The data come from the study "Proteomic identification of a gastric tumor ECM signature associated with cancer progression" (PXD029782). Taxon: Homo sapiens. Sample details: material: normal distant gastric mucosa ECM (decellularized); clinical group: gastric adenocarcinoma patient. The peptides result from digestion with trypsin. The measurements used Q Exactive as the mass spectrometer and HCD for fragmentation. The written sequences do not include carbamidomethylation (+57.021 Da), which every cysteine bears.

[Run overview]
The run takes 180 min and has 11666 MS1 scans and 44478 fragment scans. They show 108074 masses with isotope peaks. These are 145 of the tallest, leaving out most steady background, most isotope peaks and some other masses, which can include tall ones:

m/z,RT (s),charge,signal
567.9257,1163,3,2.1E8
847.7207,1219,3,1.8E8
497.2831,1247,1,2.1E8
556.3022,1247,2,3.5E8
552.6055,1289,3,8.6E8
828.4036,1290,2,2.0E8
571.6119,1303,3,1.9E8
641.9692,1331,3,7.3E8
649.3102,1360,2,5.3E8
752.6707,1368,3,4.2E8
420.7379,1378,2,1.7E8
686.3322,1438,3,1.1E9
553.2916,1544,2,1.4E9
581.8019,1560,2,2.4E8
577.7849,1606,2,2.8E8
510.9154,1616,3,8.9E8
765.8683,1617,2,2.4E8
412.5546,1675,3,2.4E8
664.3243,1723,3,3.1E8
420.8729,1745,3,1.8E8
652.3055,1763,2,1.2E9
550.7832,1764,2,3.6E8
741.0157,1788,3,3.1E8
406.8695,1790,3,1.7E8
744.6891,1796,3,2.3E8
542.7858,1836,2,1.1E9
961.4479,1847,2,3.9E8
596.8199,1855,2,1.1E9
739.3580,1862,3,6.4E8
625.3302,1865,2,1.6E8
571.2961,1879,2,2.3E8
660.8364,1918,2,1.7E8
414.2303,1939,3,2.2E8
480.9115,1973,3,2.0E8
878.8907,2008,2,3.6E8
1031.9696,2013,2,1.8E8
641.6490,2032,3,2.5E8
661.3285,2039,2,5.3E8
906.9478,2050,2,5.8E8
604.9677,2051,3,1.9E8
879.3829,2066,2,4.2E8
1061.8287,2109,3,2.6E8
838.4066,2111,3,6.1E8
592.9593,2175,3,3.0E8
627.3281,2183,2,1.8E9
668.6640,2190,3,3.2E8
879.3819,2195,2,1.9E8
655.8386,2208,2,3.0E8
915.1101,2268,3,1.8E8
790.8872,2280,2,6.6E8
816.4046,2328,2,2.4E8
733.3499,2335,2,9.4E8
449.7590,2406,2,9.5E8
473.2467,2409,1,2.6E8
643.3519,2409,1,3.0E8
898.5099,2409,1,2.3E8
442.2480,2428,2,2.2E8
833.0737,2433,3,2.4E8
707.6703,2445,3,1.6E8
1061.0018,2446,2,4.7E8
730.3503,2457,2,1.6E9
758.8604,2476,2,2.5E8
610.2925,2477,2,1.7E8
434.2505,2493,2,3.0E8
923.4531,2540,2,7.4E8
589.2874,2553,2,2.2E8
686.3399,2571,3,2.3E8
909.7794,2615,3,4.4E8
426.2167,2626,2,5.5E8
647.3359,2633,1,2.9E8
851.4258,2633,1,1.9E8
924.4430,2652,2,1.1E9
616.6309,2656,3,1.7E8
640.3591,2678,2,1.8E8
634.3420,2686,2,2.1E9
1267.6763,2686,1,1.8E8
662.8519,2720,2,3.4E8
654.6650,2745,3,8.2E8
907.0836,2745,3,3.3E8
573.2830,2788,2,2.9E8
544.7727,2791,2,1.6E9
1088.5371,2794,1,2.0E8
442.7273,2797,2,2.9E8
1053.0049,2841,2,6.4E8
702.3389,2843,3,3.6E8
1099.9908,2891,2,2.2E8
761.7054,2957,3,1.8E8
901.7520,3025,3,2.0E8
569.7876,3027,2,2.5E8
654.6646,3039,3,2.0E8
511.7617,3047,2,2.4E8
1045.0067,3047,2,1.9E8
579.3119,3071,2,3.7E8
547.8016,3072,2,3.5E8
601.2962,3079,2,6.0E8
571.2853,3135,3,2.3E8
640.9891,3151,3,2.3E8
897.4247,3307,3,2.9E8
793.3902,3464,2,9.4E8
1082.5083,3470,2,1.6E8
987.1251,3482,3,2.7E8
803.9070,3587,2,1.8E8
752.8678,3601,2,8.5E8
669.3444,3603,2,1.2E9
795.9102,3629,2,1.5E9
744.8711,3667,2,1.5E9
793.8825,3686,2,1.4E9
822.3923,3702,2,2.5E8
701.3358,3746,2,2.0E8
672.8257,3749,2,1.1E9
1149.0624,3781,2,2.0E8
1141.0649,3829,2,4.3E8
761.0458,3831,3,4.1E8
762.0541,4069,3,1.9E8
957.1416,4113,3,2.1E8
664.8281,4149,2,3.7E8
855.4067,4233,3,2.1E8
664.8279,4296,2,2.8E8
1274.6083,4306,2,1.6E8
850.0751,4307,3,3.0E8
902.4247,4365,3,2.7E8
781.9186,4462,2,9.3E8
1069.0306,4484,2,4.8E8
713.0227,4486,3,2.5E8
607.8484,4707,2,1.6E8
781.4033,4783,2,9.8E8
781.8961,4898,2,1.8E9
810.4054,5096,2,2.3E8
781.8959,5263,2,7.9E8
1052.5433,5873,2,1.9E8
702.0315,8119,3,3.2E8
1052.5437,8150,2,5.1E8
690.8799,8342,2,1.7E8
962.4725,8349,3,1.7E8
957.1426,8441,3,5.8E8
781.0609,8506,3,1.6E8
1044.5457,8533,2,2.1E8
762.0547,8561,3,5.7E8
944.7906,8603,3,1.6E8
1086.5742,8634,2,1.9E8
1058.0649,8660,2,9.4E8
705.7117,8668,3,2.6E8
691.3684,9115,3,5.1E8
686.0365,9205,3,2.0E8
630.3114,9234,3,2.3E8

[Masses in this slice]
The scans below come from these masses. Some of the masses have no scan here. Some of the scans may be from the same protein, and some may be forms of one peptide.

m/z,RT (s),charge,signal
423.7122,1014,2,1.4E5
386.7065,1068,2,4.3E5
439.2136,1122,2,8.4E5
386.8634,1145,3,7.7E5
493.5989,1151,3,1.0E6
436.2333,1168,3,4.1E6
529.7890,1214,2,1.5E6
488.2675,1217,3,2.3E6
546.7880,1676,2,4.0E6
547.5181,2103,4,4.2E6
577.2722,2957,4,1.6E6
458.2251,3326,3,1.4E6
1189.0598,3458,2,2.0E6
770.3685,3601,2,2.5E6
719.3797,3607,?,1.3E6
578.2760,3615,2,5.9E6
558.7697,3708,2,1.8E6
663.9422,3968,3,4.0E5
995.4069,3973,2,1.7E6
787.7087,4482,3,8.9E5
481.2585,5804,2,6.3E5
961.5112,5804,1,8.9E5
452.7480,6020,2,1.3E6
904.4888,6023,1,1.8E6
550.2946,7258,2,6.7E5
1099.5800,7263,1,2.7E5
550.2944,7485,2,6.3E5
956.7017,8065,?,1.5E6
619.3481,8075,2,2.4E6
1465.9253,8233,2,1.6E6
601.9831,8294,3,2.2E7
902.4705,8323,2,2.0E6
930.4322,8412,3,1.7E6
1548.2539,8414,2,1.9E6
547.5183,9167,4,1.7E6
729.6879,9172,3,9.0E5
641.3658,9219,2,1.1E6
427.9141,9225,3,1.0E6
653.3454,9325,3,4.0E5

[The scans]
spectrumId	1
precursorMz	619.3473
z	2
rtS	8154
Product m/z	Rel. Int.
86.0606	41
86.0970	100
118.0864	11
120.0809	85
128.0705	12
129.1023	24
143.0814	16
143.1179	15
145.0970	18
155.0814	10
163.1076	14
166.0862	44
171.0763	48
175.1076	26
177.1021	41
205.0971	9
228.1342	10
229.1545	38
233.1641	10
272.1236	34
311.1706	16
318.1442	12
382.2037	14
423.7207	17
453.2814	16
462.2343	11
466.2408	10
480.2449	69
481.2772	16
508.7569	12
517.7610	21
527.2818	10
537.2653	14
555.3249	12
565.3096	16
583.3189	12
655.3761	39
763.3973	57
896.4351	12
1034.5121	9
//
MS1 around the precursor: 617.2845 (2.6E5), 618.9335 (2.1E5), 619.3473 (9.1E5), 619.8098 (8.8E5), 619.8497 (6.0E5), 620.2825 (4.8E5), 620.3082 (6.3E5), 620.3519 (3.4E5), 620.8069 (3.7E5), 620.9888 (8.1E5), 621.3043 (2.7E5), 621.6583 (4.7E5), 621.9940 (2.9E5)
Leading candidate: AGAGLGGVPGVGGLGV
ID confidence: 60%
Peak annotations:
y1 118.0864
y2 175.1076
y8 655.3761
b8 583.3189
b7-H2O 466.2408
b8-H2O 565.3096
a8 555.3249
int(GLG) 228.1342
int(GGVP) 311.1706
int(PGVGGL) 481.2772
imm. L/I 86.0970

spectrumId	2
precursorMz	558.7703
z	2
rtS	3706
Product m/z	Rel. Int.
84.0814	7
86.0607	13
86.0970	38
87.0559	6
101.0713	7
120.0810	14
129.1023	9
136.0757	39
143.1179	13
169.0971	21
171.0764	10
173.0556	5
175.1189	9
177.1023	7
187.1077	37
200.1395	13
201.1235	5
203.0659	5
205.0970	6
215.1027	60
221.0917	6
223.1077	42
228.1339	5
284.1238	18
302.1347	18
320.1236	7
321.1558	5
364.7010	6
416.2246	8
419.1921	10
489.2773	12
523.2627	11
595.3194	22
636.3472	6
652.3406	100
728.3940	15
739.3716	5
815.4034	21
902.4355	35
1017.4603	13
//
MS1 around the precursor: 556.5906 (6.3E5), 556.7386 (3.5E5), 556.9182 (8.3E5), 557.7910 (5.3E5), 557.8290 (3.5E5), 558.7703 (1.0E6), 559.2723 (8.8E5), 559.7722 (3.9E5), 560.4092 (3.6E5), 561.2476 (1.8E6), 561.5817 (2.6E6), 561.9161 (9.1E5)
Leading candidate: VDSYGGSLRY
ID confidence: 99%
Peak annotations:
y5 595.3194
y6 652.3406
y7 815.4034
y8 902.4355
y9 1017.4603
b2 215.1027
b3 302.1347
y2-NH3 321.1558
b3-H2O 284.1238
a2 187.1077
int(SL) 201.1235
int(DS) 203.0659
int(YG) 221.0917
imm. L/I 86.0970
imm. Y 136.0757

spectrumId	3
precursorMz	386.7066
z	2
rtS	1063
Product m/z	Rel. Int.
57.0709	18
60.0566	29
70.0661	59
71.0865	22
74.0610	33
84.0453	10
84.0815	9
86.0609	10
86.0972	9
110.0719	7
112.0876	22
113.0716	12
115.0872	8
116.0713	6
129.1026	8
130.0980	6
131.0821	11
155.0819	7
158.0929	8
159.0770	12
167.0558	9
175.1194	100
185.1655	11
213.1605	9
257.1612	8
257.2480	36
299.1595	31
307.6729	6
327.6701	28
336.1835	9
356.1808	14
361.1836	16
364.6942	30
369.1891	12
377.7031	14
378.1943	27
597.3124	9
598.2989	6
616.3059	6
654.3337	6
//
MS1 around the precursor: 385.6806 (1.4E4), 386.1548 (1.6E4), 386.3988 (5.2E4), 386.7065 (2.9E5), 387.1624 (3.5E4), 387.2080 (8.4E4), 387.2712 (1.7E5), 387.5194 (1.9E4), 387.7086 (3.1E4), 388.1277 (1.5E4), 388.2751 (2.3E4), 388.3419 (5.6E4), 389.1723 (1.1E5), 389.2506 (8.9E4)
Leading candidate: TGPRGER
ID confidence: 95%
Peak annotations:
y1 175.1194
y3 361.1836
y5 2+ 307.6729
y6 2+ 336.1835
b2 159.0770
b6 598.2989
y1-NH3 158.0929
y5-NH3 597.3124
y5-NH3 2+ 299.1595
y6-NH3 654.3337
y6-NH3 2+ 327.6701
a1 74.0610
a2 131.0821
prec-H2O 2+ 377.7031
prec-NH3 2+ 378.1943
int(GP) 155.0819
imm. P 70.0661
imm. E-H2O 84.0453
imm. R-NH3 112.0876

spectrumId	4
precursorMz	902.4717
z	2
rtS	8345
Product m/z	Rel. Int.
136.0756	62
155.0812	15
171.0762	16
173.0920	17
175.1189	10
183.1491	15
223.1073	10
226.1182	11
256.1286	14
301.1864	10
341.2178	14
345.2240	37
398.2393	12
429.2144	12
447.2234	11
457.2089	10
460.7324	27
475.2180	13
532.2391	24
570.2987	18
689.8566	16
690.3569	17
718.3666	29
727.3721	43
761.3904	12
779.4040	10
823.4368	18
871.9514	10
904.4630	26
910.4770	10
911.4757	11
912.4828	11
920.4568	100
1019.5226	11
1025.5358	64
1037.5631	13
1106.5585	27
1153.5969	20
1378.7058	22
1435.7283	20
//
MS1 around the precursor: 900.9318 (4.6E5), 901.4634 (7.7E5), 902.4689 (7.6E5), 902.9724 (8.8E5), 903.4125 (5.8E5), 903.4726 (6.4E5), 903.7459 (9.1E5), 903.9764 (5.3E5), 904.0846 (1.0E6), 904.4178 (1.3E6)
Leading candidate: TGPIGPQGAP(+15.99)GKP(+15.99)GPDGLR
ID confidence: 70%
Peak annotations:
y1 175.1189
y3 345.2240
y7 727.3721
y9 912.4828
y10 1025.5358
y12 1153.5969
y14 1378.7058
y14 2+ 689.8566
y15 1435.7283
y15 2+ 718.3666
y17 2+ 823.4368
b3 256.1286
b9 779.4040
b8-H2O 690.3569
b9-H2O 761.3904
int(GP) 155.0812
int(P(+15.99)G) 171.0762
int(PQ) 226.1182

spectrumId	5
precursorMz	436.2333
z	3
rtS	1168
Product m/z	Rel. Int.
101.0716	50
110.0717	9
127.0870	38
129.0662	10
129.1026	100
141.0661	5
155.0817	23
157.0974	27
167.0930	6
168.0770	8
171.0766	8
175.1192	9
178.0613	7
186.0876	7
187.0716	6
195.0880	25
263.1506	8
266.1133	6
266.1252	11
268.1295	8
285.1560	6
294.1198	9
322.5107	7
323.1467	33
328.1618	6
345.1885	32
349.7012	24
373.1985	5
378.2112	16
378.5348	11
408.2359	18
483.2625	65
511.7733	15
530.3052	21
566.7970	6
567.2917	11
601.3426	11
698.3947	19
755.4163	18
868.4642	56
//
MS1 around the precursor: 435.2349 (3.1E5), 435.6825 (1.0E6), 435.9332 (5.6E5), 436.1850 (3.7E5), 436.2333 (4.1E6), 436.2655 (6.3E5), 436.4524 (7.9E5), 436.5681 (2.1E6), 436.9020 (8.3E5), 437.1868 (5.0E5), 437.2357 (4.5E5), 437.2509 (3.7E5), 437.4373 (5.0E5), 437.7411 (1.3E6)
Leading candidate: GVQGPP(+15.99)GPAGKP(+15.99)GR
ID confidence: 75%
Peak annotations:
y1 175.1192
y3 345.1885
y5 530.3052
y6 601.3426
y7 698.3947
y7 2+ 349.7012
y8 755.4163
y8 2+ 378.2112
y9 868.4642
y10 2+ 483.2625
y11 2+ 511.7733
b2 157.0974
b3 285.1560
b13 2+ 566.7970
y3-NH3 328.1618
y12-NH3 2+ 567.2917
b3-NH3 268.1295
a2 129.1026
int(GP-CO) 127.0870
int(AG) 129.0662
int(GP) 155.0817
int(P(+15.99)G) 171.0766
int(QG) 186.0876
imm. Q 101.0716

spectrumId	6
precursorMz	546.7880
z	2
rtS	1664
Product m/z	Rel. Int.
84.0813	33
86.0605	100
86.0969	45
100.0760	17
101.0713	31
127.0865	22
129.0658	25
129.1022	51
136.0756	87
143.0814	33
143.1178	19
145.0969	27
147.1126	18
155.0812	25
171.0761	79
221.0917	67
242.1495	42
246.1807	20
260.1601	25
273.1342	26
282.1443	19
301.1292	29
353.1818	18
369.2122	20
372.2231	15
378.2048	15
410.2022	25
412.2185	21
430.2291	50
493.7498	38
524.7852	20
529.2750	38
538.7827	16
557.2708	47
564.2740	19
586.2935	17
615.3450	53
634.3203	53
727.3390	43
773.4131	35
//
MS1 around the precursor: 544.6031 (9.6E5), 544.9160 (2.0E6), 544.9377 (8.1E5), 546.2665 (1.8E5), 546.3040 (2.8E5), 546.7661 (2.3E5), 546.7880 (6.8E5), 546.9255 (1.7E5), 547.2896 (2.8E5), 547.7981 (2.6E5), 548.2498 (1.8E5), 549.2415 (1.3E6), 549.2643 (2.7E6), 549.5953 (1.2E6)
Leading candidate: YGVGTP(+15.99)AAAAAK
ID confidence: 35%
Peak annotations:
y1 147.1126
y7 615.3450
y9 773.4131
b2 221.0917
y1-H2O 129.1022
y9-H2O 2+ 378.2048
imm. K-NH3 84.0813
imm. Y 136.0756

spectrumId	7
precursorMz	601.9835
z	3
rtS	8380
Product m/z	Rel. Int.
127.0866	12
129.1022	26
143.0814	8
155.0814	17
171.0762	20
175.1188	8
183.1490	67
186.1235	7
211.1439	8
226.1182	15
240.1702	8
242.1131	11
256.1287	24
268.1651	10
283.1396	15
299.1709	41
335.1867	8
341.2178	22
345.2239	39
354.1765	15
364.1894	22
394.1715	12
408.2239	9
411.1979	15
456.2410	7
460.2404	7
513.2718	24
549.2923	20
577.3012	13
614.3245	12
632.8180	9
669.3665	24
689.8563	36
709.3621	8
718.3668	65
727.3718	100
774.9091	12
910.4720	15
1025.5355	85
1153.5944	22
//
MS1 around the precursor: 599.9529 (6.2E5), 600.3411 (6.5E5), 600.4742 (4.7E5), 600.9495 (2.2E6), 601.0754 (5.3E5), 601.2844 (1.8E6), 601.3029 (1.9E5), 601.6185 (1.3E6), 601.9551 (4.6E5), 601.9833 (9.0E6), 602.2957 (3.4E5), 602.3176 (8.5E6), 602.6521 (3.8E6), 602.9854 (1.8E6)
Leading candidate: TGPIGPQGAP(+15.99)GKP(+15.99)GPDGLR
ID confidence: 70%
Peak annotations:
y1 175.1188
y3 345.2239
y6 614.3245
y7 727.3718
y7 2+ 364.1894
y10 1025.5355
y10 2+ 513.2718
y12 1153.5944
y12 2+ 577.3012
y14 2+ 689.8563
y15 2+ 718.3668
y16 2+ 774.9091
y17 3+ 549.2923
b3 256.1287
y7-H2O 709.3621
y13-NH3 2+ 632.8180
b5-H2O 408.2239
int(GP-CO) 127.0866
int(P(+15.99)G-CO) 143.0814
int(GP) 155.0814
int(P(+15.99)G) 171.0762
int(PI-CO) 183.1490
int(GK) 186.1235
int(PI) 211.1439
int(PQ) 226.1182
int(GAP(+15.99)) 242.1131
int(GPI) 268.1651
int(GPQ) 283.1396
int(P(+15.99)GK) 299.1709
int(PQGA) 354.1765

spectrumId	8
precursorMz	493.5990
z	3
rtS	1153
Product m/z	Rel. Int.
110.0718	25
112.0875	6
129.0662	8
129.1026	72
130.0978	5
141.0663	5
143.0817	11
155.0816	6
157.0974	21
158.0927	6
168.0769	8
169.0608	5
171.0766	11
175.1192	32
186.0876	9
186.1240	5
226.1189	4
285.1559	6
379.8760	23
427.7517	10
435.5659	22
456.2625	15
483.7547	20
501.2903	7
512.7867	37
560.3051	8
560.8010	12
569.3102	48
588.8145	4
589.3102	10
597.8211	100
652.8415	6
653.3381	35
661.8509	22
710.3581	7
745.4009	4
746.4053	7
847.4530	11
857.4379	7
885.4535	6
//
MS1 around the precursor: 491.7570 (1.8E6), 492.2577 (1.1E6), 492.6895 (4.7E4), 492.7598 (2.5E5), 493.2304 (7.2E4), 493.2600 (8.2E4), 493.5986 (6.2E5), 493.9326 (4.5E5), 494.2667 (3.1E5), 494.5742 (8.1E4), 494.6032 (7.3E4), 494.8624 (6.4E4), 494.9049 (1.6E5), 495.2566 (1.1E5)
Leading candidate: GVQGP(+15.99)P(+15.99)GPAGKP(+15.99)GRR
ID confidence: 75%
Peak annotations:
y1 175.1192
y4 501.2903
y8 2+ 427.7517
y9 2+ 456.2625
y10 2+ 512.7867
y11 2+ 569.3102
y12 2+ 597.8211
y13 2+ 661.8509
b2 157.0974
b3 285.1559
b14 2+ 652.8415
y1-NH3 158.0927
y11-NH3 2+ 560.8010
y12-NH3 2+ 589.3102
y13-NH3 2+ 653.3381
a2 129.1026
int(AG) 129.0662
int(GP(+15.99)-CO) 143.0817
int(GP) 155.0816
int(GP(+15.99)) 171.0766
int(QG) 186.0876
int(GK) 186.1240
int(GPA) 226.1189
imm. R-NH3 112.0875

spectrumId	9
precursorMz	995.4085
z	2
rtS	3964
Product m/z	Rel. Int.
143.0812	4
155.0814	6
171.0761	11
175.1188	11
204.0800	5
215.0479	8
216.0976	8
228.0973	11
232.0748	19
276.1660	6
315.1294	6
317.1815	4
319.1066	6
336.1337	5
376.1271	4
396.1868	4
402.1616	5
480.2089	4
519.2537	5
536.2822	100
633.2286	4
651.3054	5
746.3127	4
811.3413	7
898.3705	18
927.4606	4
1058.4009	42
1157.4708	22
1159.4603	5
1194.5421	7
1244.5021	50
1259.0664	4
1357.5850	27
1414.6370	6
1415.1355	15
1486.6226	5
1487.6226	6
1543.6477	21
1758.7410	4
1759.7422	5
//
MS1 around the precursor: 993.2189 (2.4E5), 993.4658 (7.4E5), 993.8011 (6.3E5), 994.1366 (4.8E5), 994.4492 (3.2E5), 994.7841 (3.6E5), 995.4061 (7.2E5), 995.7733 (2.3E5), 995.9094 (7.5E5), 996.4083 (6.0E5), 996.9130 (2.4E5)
Leading candidate: ACSQGELSVCSCDPYTR
ID confidence: 99%
Peak annotations:
y1 175.1188
y2 276.1660
y4 536.2822
y5 651.3054
y6 811.3413
y7 898.3705
y8 1058.4009
y9 1157.4708
y10 1244.5021
y11 1357.5850
y12 1486.6226
y13 1543.6477
y15 1758.7410
b2 232.0748
b3 319.1066
b6 633.2286
b7 746.3127
y4-NH3 519.2537
a2 204.0800
int(SQ) 216.0976
int(QGE) 315.1294
int(CSQ) 376.1271
int(SQGE) 402.1616
y12 13C 1487.6226
y15 13C 1759.7422

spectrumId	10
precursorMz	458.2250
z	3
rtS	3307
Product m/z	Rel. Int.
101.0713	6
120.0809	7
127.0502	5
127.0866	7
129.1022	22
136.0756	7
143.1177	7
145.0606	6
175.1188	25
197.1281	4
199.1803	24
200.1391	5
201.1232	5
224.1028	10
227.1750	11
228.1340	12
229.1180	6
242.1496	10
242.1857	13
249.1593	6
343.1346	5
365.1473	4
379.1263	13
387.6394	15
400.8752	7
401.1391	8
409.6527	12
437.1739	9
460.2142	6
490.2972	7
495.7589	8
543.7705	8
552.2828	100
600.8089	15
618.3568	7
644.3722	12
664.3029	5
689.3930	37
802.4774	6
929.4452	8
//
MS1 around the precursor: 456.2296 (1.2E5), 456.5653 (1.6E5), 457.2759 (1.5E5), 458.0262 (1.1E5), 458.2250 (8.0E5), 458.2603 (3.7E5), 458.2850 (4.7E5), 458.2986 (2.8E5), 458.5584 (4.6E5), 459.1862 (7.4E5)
Leading candidate: DGPP(+15.99)GLRGFP(+15.99)GDR
ID confidence: 75%
Peak annotations:
y1 175.1188
y4 460.2142
y6 664.3029
y9 2+ 495.7589
y10 2+ 552.2828
y11 2+ 600.8089
y11 3+ 400.8752
y10-NH3 2+ 543.7705
b4-H2O 365.1473
a2 145.0606
imm. F 120.0809

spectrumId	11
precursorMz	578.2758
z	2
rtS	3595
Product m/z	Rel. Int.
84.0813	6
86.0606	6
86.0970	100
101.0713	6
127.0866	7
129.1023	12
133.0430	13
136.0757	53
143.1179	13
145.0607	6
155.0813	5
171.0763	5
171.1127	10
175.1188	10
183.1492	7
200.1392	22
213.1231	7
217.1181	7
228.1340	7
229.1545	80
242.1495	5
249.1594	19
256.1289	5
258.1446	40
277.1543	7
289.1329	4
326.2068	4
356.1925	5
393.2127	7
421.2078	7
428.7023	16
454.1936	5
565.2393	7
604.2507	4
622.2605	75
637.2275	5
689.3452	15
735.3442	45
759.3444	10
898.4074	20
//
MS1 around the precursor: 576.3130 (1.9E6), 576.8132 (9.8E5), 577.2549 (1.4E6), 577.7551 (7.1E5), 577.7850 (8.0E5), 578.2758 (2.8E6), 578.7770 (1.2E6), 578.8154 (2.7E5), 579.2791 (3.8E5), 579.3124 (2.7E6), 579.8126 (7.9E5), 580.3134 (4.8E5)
Leading candidate: SGLYLGTCER
ID confidence: 99%
Peak annotations:
y1 175.1188
y4 565.2393
y5 622.2605
y6 735.3442
y7 898.4074
b2 145.0607
b3 258.1446
b4 421.2078
y5-H2O 604.2507
a4 393.2127
int(GL-CO) 143.1179
int(GL) 171.1127
int(LY-CO) 249.1594
int(LY) 277.1543
imm. L/I 86.0970
imm. C(cam) 133.0430
imm. Y 136.0757

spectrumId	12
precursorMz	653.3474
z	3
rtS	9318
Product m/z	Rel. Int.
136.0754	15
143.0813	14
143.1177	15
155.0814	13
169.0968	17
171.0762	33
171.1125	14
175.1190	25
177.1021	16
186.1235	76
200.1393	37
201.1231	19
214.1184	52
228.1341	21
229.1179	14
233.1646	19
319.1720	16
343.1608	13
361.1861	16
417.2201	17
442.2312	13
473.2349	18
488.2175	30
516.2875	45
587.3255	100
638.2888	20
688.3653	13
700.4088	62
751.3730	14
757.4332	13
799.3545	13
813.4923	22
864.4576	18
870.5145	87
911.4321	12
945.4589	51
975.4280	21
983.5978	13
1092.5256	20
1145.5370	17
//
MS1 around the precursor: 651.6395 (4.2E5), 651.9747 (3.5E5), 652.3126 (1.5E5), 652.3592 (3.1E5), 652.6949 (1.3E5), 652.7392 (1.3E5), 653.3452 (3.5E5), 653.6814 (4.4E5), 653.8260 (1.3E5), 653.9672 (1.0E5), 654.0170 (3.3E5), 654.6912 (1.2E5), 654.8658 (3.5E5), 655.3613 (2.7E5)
Leading candidate: NLRN(+0.98)M(+15.99)SNQLGLLAVNQR
ID confidence: 40%
Not ruled out: N(+0.98)LRNM(+15.99)SNQLGLLAVNQR 25%; NLRNM(+15.99)SN(+0.98)QLGLLAVNQR 20%; NLRNM(+15.99)SNQ(+0.98)LGLLAVNQR 10%
The site of the modification is ambiguous.
Peak annotations, assuming the first:
y1 175.1190
y3 417.2201
y4 516.2875
y5 587.3255
y6 700.4088
y7 813.4923
y8 870.5145
y9 983.5978
b2 228.1341
b8 975.4280
b8 2+ 488.2175
b10 1145.5370
b8-CH4SO 911.4321
a2 200.1393
int(LG-CO) 143.1177
int(LG) 171.1125
int(VN-CO) 186.1235
int(VN) 214.1184

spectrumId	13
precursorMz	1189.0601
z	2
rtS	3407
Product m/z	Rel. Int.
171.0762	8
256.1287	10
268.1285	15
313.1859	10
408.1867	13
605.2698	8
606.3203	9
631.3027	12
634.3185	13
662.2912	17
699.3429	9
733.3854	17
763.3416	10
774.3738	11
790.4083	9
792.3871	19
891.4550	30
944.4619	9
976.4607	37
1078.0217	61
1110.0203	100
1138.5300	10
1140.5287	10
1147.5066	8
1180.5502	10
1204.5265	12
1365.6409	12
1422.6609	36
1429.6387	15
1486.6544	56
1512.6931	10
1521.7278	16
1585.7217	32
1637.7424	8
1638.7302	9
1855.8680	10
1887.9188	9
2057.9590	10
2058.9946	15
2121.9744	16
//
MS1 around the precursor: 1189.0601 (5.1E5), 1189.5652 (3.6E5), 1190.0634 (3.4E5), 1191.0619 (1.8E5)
Leading candidate: TGPP(+15.99)GPP(+15.99)GVVGPQGPTGETGPM(+15.99)GER
ID confidence: 40%
Not ruled out: TGPP(+15.99)GPP(+15.99)GVVGPQGPTGETGP(+15.99)MGER 30%
The site of the modification is ambiguous.
Peak annotations, assuming the first:
y5 605.2698
y6 662.2912
y7 763.3416
y11 1147.5066
y12 1204.5265
y14 1429.6387
y15 1486.6544
y16 1585.7217
y20 2+ 976.4607
y22 2121.9744
y23 2+ 1110.0203
y24 2+ 1138.5300
b3 256.1287
b9 792.3871
b10 891.4550
y7-CH4SO 699.3429
y12-CH4SO 1140.5287
y14-CH4SO 1365.6409
y15-CH4SO 1422.6609
y16-CH4SO 1521.7278
y20-CH4SO 1887.9188
y20-CH4SO 2+ 944.4619
y23-CH4SO 2+ 1078.0217
b5-H2O 408.1867
b9-H2O 774.3738
prec-NH3 2+ 1180.5502
int(P(+15.99)G) 171.0762
int(GPP(+15.99)) 268.1285
int(GVVG) 313.1859

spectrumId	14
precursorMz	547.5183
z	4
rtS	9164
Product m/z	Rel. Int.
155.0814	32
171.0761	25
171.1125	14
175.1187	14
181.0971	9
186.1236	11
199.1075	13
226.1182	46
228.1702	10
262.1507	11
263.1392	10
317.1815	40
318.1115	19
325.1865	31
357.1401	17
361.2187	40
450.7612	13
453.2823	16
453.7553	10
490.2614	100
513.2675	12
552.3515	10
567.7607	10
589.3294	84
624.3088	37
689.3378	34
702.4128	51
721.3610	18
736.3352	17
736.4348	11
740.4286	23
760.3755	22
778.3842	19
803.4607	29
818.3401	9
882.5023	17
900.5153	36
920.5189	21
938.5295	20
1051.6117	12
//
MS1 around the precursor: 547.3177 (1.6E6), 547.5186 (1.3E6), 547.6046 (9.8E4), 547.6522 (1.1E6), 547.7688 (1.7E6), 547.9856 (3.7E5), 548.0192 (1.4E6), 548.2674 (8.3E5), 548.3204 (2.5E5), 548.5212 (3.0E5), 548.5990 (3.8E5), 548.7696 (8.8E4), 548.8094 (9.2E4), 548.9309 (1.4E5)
Leading candidate: GPLGKP(+15.99)GLP(+15.99)GM(+15.99)P(+15.99)GADGPP(+15.99)GHP(+15.99)GK
ID confidence: 35%
Peak annotations:
y3 317.1815
y6 624.3088
y7 721.3610
y8 778.3842
y12 2+ 567.7607
b2 155.0814
b4 325.1865
b5 453.2823
b8 736.4348
b10 2+ 453.7553
y2-H2O 186.1236
int(P(+15.99)GM(+15.99)) 318.1115
int(P(+15.99)GAD) 357.1401

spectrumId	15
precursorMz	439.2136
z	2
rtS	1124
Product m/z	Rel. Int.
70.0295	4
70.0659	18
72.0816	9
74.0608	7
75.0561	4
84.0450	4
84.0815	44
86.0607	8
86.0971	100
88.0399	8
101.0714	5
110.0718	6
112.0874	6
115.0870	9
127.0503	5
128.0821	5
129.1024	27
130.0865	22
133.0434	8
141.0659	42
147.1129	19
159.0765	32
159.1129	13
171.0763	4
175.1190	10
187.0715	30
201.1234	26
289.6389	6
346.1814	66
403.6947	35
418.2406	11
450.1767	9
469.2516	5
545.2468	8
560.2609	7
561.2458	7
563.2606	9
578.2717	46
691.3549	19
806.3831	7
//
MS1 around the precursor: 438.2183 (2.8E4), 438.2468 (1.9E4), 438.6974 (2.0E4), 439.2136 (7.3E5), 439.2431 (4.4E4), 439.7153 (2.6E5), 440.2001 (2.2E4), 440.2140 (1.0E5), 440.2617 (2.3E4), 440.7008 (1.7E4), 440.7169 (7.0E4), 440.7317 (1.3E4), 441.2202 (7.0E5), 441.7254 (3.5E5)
Leading candidate: ADLCRDK
ID confidence: 98%
Peak annotations:
y1 147.1129
y3 418.2406
y4 578.2717
y4 2+ 289.6389
y5 691.3549
y5 2+ 346.1814
y6 806.3831
y6 2+ 403.6947
b2 187.0715
y1-H2O 129.1024
y1-NH3 130.0865
y4-H2O 560.2609
y4-NH3 561.2458
a2 159.0765
int(DLCR) 545.2468
imm. K-NH3 84.0815
imm. L/I 86.0971
imm. D 88.0399
imm. R-NH3 112.0874
imm. C(cam) 133.0434

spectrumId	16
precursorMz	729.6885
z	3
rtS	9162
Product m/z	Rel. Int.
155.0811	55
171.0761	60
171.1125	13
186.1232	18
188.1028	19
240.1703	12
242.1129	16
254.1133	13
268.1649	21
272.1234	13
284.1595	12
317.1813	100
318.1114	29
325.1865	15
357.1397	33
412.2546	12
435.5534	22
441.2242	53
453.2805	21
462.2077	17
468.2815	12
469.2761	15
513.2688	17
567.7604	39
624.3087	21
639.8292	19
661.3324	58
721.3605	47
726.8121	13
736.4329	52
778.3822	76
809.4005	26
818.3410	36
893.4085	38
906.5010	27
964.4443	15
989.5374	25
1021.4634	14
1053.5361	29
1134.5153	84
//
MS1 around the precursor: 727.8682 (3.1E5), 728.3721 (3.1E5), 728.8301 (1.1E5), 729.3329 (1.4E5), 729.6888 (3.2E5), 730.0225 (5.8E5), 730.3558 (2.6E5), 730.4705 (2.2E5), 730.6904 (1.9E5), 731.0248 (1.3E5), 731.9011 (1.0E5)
Leading candidate: GPLGKP(+15.99)GLP(+15.99)GM(+15.99)P(+15.99)GADGPP(+15.99)GHP(+15.99)GK
ID confidence: 70%
Peak annotations:
y3 317.1813
y6 624.3087
y7 721.3605
y8 778.3822
y9 893.4085
y10 964.4443
y11 1021.4634
y12 1134.5153
y12 2+ 567.7604
b2 155.0811
b3 268.1649
b4 325.1865
b5 453.2805
b8 736.4329
b10 906.5010
b11 1053.5361
y2-H2O 186.1232
b11-CH4SO 989.5374
a3 240.1703
int(P(+15.99)G) 171.0761
int(LG) 171.1125
int(P(+15.99)GA) 242.1129
int(P(+15.99)GL) 284.1595
int(P(+15.99)GM(+15.99)) 318.1114
int(P(+15.99)GAD) 357.1397
int(LGKP(+15.99)) 412.2546

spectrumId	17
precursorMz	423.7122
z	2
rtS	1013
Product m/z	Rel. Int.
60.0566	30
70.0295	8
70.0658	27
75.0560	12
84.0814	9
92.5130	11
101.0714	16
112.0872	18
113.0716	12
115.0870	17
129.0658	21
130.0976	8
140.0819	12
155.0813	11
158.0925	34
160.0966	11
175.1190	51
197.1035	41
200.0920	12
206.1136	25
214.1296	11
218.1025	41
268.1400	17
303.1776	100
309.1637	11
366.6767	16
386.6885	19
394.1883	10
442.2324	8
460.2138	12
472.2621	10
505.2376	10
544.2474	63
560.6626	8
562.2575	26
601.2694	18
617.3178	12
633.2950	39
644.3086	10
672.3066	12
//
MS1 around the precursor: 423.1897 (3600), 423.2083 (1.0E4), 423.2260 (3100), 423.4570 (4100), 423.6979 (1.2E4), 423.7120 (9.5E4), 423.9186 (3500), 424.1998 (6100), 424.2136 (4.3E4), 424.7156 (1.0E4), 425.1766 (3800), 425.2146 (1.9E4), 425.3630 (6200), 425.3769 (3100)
Leading candidate: GRAGSDGAR
ID confidence: 99%
Peak annotations:
y1 175.1190
y3 303.1776
y5 505.2376
y6 562.2575
y7 633.2950
b2 214.1296
b6 544.2474
b7 601.2694
b8 672.3066
y1-NH3 158.0925
y8-NH3 2+ 386.6885
b2-NH3 197.1035
b3-NH3 268.1400
a8 644.3086
int(AG-CO) 101.0714
int(AG) 129.0658
imm. R-NH3 112.0872

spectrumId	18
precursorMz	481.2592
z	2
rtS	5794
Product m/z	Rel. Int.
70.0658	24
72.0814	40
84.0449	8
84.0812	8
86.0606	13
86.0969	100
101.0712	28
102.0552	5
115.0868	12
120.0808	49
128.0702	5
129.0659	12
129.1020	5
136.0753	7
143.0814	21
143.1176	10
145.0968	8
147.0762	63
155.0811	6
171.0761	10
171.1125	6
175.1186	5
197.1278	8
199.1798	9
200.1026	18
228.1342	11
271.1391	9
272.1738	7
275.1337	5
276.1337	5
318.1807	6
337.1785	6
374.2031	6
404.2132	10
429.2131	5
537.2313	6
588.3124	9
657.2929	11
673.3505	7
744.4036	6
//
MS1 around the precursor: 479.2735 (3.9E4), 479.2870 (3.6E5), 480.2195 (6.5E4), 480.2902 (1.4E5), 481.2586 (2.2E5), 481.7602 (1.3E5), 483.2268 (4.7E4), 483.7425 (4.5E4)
Leading candidate: AAQFGLVGAAG
ID confidence: 99%
Peak annotations:
y2 147.0762
y4 275.1337
y5 374.2031
b2 143.0814
b3 271.1391
b6 588.3124
b8 744.4036
y2-H2O 129.0659
y3-H2O 200.1026
a2 115.0868
int(GL-CO) 143.1176
int(GL) 171.1125
int(VGA) 228.1342
int(QF) 276.1337
int(FGL) 318.1807
imm. V 72.0814
imm. Q-NH3 84.0449
imm. L/I 86.0969
imm. Q 101.0712
imm. F 120.0808

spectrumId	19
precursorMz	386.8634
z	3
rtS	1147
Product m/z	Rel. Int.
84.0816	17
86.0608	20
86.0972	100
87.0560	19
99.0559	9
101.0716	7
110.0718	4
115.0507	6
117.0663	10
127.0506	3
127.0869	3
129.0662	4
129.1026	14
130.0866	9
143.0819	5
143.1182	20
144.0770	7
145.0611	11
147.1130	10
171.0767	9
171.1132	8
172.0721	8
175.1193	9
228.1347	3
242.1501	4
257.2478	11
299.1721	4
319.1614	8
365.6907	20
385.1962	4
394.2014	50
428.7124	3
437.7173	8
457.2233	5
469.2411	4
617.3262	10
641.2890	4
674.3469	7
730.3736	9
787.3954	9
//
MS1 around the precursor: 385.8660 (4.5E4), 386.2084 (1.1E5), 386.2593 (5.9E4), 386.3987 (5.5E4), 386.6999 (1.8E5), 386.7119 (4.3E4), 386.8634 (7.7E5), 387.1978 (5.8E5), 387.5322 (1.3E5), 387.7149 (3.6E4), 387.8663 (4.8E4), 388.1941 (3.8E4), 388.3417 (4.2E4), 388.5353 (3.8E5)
Leading candidate: QGVEVGEAGQGK
ID confidence: 50%
Peak annotations:
y1 147.1130
y9 2+ 437.7173
y1-H2O 129.1026
y1-NH3 130.0866
y9-H2O 2+ 428.7124
a1 101.0716
imm. K-NH3 84.0816

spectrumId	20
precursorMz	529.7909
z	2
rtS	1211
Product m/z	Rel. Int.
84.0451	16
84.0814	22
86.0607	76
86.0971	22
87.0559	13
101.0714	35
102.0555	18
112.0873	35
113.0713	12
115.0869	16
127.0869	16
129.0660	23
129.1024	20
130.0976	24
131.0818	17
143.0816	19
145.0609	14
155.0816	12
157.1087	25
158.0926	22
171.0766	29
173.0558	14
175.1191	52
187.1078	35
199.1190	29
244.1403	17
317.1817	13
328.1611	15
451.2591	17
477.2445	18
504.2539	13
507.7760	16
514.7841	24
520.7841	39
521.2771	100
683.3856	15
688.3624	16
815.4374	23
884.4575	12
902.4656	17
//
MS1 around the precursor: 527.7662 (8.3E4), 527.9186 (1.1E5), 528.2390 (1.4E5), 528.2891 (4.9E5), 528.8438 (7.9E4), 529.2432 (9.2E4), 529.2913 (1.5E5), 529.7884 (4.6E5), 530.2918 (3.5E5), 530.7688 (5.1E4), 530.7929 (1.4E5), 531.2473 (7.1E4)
Leading candidate: RSPTLGASNR
ID confidence: 98%
Peak annotations:
y1 175.1191
y5 504.2539
y8 815.4374
y9 902.4656
b2 244.1403
b7 683.3856
b9 884.4575
y1-H2O 157.1087
y1-NH3 158.0926
prec-H2O 2+ 520.7841
prec-NH3 2+ 521.2771
imm. L/I 86.0971
imm. N 87.0559
imm. R-NH3 112.0873

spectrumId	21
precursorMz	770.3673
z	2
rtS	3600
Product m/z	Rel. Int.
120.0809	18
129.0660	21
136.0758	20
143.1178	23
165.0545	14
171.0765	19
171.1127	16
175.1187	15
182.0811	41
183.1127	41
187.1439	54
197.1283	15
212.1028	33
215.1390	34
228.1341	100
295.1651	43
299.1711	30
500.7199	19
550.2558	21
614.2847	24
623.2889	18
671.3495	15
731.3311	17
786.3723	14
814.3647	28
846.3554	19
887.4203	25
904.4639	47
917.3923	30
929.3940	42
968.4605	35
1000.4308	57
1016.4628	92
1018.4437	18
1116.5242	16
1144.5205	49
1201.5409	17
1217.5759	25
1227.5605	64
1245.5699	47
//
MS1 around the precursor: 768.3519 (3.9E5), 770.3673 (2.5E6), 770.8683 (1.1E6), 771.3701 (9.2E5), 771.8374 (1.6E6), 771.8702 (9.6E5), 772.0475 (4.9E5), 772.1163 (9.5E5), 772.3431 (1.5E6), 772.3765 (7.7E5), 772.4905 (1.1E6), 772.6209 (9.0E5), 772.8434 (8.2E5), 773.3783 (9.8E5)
Leading candidate: GAVADTRDTEQTLY
ID confidence: 99%
Peak annotations:
y1 182.0811
y2 295.1651
b2 129.0660
b3 228.1341
b4 299.1711
b7 671.3495
b8 786.3723
b9 887.4203
b10 1016.4628
b11 1144.5205
b12 1245.5699
b12 2+ 623.2889
b12-H2O 1227.5605
b12-H2O 2+ 614.2847
a11 1116.5242
a12 1217.5759
int(AV-CO) 143.1178
int(AV) 171.1127
int(TL-CO) 187.1439
int(TL-H2O) 197.1283
int(TL) 215.1390
imm. Y 136.0758

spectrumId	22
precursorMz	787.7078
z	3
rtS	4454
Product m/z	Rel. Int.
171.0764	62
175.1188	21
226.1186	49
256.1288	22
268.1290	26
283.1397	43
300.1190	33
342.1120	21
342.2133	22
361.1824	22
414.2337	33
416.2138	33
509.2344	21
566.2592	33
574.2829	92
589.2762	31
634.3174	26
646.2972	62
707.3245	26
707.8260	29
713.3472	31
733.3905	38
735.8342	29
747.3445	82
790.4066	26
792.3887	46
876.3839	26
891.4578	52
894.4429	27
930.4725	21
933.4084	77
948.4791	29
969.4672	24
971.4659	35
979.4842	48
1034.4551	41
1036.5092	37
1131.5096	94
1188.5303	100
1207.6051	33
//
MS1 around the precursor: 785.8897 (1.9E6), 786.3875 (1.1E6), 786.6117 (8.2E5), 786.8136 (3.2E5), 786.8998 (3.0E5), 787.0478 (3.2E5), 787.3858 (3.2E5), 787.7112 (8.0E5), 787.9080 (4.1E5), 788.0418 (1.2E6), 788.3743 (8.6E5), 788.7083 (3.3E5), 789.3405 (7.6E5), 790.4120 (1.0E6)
Leading candidate: TGPP(+15.99)GPP(+15.99)GVVGPQGPTGETGPMGER
ID confidence: 60%
Peak annotations:
y1 175.1188
y3 361.1824
y5 589.2762
y6 646.2972
y7 747.3445
y8 876.3839
y9 933.4084
y10 1034.4551
y11 1131.5096
y11 2+ 566.2592
y12 1188.5303
y14 2+ 707.3245
y15 2+ 735.8342
b3 256.1288
b9 792.3887
b10 891.4578
b11 948.4791
b11-H2O 930.4725
int(P(+15.99)G) 171.0764
int(PQ) 226.1186
int(GPP(+15.99)) 268.1290
int(GPQ) 283.1397
y14 2+ 13C 707.8260

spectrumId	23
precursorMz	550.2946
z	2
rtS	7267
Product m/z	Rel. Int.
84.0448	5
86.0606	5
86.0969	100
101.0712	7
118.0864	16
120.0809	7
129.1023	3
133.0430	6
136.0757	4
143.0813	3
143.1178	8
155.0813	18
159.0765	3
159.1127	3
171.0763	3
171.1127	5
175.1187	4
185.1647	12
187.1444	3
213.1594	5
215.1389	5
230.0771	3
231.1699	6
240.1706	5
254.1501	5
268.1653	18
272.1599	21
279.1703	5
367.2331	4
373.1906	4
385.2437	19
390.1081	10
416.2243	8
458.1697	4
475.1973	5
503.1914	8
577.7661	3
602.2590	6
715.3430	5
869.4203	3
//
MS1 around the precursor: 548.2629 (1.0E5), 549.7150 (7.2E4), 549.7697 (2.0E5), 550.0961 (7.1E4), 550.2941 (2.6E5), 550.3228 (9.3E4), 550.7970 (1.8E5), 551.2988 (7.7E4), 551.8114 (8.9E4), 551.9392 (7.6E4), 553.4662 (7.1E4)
Leading candidate: VICDNIPGLV
ID confidence: 99%
Peak annotations:
y1 118.0864
y2 231.1699
y4 385.2437
b2 213.1594
b3 373.1906
b5 602.2590
b6 715.3430
b8 869.4203
y4-H2O 367.2331
a2 185.1647
int(GL-CO) 143.1178
int(PG) 155.0813
int(GL) 171.1127
int(DN) 230.0771
int(IPG) 268.1653
int(CDN) 390.1081
int(ICDN) 503.1914
imm. L/I 86.0969
imm. C(cam) 133.0430

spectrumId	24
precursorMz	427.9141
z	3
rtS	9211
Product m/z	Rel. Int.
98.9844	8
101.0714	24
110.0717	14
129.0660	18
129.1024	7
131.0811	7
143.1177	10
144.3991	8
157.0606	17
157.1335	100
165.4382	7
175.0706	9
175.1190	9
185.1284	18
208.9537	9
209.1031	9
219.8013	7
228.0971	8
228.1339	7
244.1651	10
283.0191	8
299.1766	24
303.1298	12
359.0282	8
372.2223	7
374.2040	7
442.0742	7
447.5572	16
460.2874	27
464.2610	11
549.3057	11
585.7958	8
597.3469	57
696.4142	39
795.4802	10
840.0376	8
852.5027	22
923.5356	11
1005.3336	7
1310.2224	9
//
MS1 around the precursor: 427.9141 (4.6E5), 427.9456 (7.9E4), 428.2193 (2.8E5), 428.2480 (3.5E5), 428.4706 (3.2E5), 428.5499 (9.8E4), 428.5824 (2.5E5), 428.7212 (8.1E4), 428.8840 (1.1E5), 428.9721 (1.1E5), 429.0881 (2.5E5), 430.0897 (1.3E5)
Leading candidate: AISSAGVVHAITR
ID confidence: 99%
Peak annotations:
y1 175.1190
y4 460.2874
y5 597.3469
y5 2+ 299.1766
y6 696.4142
y7 795.4802
y8 852.5027
y9 923.5356
y11 2+ 549.3057
b2 185.1284
y3-NH3 372.2223
a2 157.1335
a3 244.1651
int(AG-CO) 101.0714
int(AG) 129.0660
int(SS-H2O) 157.0606
int(SS) 175.0706
int(HA) 209.1031
int(AGV) 228.1339
int(SSAG) 303.1298
imm. H 110.0717

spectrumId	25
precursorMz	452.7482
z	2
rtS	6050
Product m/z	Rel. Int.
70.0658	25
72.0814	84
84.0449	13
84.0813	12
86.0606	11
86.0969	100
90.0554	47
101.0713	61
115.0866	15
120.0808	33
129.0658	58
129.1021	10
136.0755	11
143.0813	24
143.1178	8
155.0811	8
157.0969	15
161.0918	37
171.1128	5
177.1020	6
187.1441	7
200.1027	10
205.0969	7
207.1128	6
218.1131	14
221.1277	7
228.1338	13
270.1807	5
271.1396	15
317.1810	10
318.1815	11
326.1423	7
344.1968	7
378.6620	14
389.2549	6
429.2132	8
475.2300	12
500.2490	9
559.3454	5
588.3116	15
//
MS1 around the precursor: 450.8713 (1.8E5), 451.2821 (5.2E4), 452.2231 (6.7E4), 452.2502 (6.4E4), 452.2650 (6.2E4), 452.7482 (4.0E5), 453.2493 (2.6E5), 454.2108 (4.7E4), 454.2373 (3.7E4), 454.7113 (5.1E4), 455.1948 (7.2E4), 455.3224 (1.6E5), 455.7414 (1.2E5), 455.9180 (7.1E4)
Compared with scan 18, the neutral mass is about 57.02 Da lighter. Shared peaks include scan 18's b2, b3 and b6. Shifted by that mass: scan 18's y2 to 90.0554 (y1 here), y4 to 218.1131 (y3 here), y5 to 317.1810 (y4 here).
Leading candidate: AAQFGLVGAA
ID confidence: 99%
Peak annotations:
y1 90.0554
y2 161.0918
y3 218.1131
y4 317.1810
b2 143.0813
b3 271.1396
b5 475.2300
b6 588.3116
y3-H2O 200.1027
a2 115.0866
int(GA) 129.0658
int(VG-CO) 129.1021
int(GL-CO) 143.1178
int(VG) 157.0969
int(GL) 171.1128
int(FG-CO) 177.1020
int(FG) 205.0969
int(VGA) 228.1338
int(GLV) 270.1807
int(FGL) 318.1815
imm. V 72.0814
imm. Q-NH3 84.0449
imm. L/I 86.0969
imm. Q 101.0713
imm. F 120.0808

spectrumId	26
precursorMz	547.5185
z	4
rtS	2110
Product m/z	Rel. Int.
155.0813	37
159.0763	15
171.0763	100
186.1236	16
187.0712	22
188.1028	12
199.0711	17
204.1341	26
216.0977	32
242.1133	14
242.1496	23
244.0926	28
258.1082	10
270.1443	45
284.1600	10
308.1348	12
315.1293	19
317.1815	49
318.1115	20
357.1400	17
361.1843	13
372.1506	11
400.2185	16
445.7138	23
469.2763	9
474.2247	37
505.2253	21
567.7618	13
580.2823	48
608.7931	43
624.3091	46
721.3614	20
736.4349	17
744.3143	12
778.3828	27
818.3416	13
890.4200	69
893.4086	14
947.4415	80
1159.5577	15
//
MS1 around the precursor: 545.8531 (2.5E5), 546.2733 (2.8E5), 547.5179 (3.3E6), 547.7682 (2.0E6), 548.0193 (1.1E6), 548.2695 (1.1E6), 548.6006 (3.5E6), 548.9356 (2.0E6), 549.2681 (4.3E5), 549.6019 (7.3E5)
Leading candidate: GP(+15.99)LGKPGLP(+15.99)GM(+15.99)P(+15.99)GADGPP(+15.99)GHP(+15.99)GK
ID confidence: 45%
Not ruled out: GPLGKP(+15.99)GLP(+15.99)GM(+15.99)P(+15.99)GADGPP(+15.99)GHP(+15.99)GK 15%; GP(+15.99)LGKP(+15.99)GLP(+15.99)GMP(+15.99)GADGPP(+15.99)GHP(+15.99)GK 10%
The site of the modification is ambiguous.
Peak annotations, assuming the first:
y2 204.1341
y3 317.1815
y6 624.3091
y7 721.3614
y7 2+ 361.1843
y8 778.3828
y9 893.4086
y12 2+ 567.7618
b2 171.0763
b3 284.1600
b5 469.2763
b8 736.4349
y2-H2O 186.1236
int(P(+15.99)GA) 242.1133
int(GAD) 244.0926
int(P(+15.99)GH) 308.1348
int(P(+15.99)GM(+15.99)) 318.1115
int(P(+15.99)GAD) 357.1400

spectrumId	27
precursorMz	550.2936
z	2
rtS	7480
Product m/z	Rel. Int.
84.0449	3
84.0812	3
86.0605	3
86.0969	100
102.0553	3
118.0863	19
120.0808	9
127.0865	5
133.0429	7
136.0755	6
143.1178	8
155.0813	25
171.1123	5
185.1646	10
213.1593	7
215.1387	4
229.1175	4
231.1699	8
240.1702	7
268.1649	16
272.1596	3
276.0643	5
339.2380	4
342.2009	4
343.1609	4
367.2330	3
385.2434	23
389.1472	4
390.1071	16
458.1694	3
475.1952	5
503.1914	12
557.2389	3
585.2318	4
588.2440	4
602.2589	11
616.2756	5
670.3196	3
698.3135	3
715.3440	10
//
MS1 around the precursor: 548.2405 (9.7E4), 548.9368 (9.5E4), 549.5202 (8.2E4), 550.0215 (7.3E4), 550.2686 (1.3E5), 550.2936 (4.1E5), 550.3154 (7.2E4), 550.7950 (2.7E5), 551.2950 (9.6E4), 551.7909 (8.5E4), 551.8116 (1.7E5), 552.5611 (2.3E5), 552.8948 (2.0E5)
The same precursor as scan 23, but 4 min later. Shared peaks include scan 23's b2, b5, b6, y1, y2 and y4.
Leading candidate: VICDNIPGLV
ID confidence: 99%
Peak annotations:
y1 118.0863
y2 231.1699
y4 385.2434
b2 213.1593
b5 602.2589
b6 715.3440
y4-H2O 367.2330
b5-NH3 585.2318
b6-NH3 698.3135
a2 185.1646
int(PG-CO) 127.0865
int(GL-CO) 143.1178
int(PG) 155.0813
int(GL) 171.1123
int(IPG) 268.1649
int(CD) 276.0643
int(DNI) 343.1609
int(ICD) 389.1472
int(CDN) 390.1071
int(ICDN) 503.1914
imm. L/I 86.0969
imm. C(cam) 133.0429

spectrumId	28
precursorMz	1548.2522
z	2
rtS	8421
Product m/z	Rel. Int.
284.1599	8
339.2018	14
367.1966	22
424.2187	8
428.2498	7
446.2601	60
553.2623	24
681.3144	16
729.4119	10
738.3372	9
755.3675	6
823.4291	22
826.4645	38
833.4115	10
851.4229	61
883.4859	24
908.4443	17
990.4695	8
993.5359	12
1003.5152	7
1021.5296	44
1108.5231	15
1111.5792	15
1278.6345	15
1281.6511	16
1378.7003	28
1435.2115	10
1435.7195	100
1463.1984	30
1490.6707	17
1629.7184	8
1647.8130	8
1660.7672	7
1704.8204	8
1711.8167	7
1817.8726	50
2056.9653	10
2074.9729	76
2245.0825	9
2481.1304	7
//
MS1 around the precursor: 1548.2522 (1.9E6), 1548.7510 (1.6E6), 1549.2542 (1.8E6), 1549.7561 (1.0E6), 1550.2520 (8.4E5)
Leading candidate: GIP(+15.99)GPVGEQGLP(+15.99)GSP(+15.99)GPDGPP(+15.99)GPMGP(+15.99)P(+15.99)GLP(+15.99)GLK
ID confidence: 40%
Peak annotations:
y8 826.4645
y9 883.4859
y11 1111.5792
y13 1281.6511
y14 1378.7003
y15 1435.7195
y17 1647.8130
y18 1704.8204
y19 1817.8726
y22 2074.9729
y24 2245.0825
y31 2+ 1463.1984
b3 284.1599
b9 851.4229
b10 908.4443
b11 1021.5296
b14 1278.6345
b18 1660.7672
y22-H2O 2056.9653
b9-H2O 833.4115
b11-H2O 1003.5152
a9 823.4291
a11 993.5359
int(P(+15.99)GPV) 367.1966
int(P(+15.99)GPVG) 424.2187
int(P(+15.99)GPVGE) 553.2623

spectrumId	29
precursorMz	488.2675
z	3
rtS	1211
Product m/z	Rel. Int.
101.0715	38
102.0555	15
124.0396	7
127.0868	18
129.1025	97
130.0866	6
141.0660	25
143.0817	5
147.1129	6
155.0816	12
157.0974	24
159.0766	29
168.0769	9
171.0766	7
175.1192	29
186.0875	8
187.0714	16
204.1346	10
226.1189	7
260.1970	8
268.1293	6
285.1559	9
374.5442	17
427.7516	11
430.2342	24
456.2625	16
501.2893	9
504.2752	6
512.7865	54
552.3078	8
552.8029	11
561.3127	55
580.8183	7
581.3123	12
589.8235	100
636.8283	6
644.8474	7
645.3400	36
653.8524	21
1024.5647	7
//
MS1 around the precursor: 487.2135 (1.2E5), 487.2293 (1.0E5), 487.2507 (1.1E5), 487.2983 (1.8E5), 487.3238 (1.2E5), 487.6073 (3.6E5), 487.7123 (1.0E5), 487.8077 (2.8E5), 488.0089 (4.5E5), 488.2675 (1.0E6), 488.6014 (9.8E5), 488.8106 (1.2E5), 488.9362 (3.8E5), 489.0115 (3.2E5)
Leading candidate: GVQGPP(+15.99)GPAGKP(+15.99)GRR
ID confidence: 75%
Peak annotations:
y1 175.1192
y4 501.2893
y8 2+ 427.7516
y9 2+ 456.2625
y10 1024.5647
y10 2+ 512.7865
y11 2+ 561.3127
y12 2+ 589.8235
y13 2+ 653.8524
b2 157.0974
b3 285.1559
b14 2+ 644.8474
y10-NH3 2+ 504.2752
y11-NH3 2+ 552.8029
y12-NH3 2+ 581.3123
y13-NH3 2+ 645.3400
b3-NH3 268.1293
a2 129.1025
int(GP-CO) 127.0868
int(P(+15.99)G-CO) 143.0817
int(GP) 155.0816
int(P(+15.99)G) 171.0766
int(QG) 186.0875
int(GPA) 226.1189
imm. Q 101.0715

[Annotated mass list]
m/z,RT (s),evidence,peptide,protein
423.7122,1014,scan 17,GRAGSDGAR,COL5A1
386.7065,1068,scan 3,TGPRGER,COL5A1
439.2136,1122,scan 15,ADLCRDK,MFAP2
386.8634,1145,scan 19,QGVEVGEAGQGK (uncertain),"HSPG2, if the peptide is right"
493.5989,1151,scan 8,GVQGP(+15.99)P(+15.99)GPAGKP(+15.99)GRR (uncertain),"COL5A1, if the peptide is right"
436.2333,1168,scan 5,GVQGPP(+15.99)GPAGKP(+15.99)GR (uncertain),"COL5A1, if the peptide is right"
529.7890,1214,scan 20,RSPTLGASNR,MPO
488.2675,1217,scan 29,GVQGPP(+15.99)GPAGKP(+15.99)GRR (uncertain),"COL5A1, if the peptide is right"
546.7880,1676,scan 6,YGVGTP(+15.99)AAAAAK (only a guess),"a variant or close relative of ELN, if the peptide is right"
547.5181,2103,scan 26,GP(+15.99)LGKPGLP(+15.99)GM(+15.99)P(+15.99)GADGPP(+15.99)GHP(+15.99)GK (only a guess),"COL5A1, if the peptide is right"
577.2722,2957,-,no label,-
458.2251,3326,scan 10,DGPP(+15.99)GLRGFP(+15.99)GDR (uncertain),"COL5A1, if the peptide is right"
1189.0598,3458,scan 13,TGPP(+15.99)GPP(+15.99)GVVGPQGPTGETGPM(+15.99)GER (only a guess),"COL5A1, if the peptide is right"
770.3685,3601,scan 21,GAVADTRDTEQTLY,LAMB2
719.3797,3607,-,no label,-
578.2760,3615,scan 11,SGLYLGTCER,HSPG2
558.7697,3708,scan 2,VDSYGGSLRY,HSPG2
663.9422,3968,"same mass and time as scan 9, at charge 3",ACSQGELSVCSCDPYTR,WNT2B
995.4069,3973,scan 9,ACSQGELSVCSCDPYTR,WNT2B
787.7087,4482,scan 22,TGPP(+15.99)GPP(+15.99)GVVGPQGPTGETGPMGER (uncertain),"COL5A1, if the peptide is right"
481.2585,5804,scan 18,AAQFGLVGAAG,ELN
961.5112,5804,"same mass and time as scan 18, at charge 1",AAQFGLVGAAG,ELN
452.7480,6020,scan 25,AAQFGLVGAA,ELN
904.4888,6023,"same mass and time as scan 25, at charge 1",AAQFGLVGAA,ELN
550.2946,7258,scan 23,VICDNIPGLV,WNT2B
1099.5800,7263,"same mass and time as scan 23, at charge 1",VICDNIPGLV,WNT2B
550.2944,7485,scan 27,VICDNIPGLV,WNT2B
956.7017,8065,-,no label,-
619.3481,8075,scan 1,AGAGLGGVPGVGGLGV (uncertain),"ELN, if the peptide is right"
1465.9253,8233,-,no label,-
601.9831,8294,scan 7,TGPIGPQGAP(+15.99)GKP(+15.99)GPDGLR (uncertain),"COL5A1, if the peptide is right"
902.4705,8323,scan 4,TGPIGPQGAP(+15.99)GKP(+15.99)GPDGLR (uncertain),"COL5A1, if the peptide is right"
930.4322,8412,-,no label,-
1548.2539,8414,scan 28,GIP(+15.99)GPVGEQGLP(+15.99)GSP(+15.99)GPDGPP(+15.99)GPMGP(+15.99)P(+15.99)GLP(+15.99)GLK (only a guess),"COL5A1, if the peptide is right"
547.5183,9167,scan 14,GPLGKP(+15.99)GLP(+15.99)GM(+15.99)P(+15.99)GADGPP(+15.99)GHP(+15.99)GK (only a guess),"COL5A1, if the peptide is right"
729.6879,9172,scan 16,GPLGKP(+15.99)GLP(+15.99)GM(+15.99)P(+15.99)GADGPP(+15.99)GHP(+15.99)GK (uncertain),"COL5A1, if the peptide is right"
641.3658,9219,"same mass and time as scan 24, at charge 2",AISSAGVVHAITR,WNT2B
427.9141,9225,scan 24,AISSAGVVHAITR,WNT2B
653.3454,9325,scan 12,NLRN(+0.98)M(+15.99)SNQLGLLAVNQR (site uncertain),MPO

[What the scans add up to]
- Scans 2 and 11: 2 peptides of Basement membrane-specific heparan sulfate proteoglycan core protein (HSPG2, P98160). These scans cover residues 607-616 and 1149-1158 of its 4391 residues. Scan 19 may belong here too.
- Scans 3 and 17: 2 peptides of Collagen alpha-1(V) chain (COL5A1, P20908). These scans cover residues 610-618 and 915-921 of its 1838 residues. Scans 4, 5, 7, 8, 10, 13, 14, 16, 22, 26, 28 and 29 may belong here too.
- Scans 9, 23, 24 and 27: 3 peptides of Protein Wnt-2b (WNT2B, Q93097). These scans cover residues 70-79 and 144-173 of its 391 residues.
- Scans 12 and 20: 2 peptides of Myeloperoxidase (MPO, P05164). These scans cover residues 184-193 and 352-368 of its 745 residues.
- Scans 18 and 25: 2 peptides of Elastin (ELN, P15502). These scans cover residues 698-708 of its 786 residues. Scans 1 and 6 may belong here too.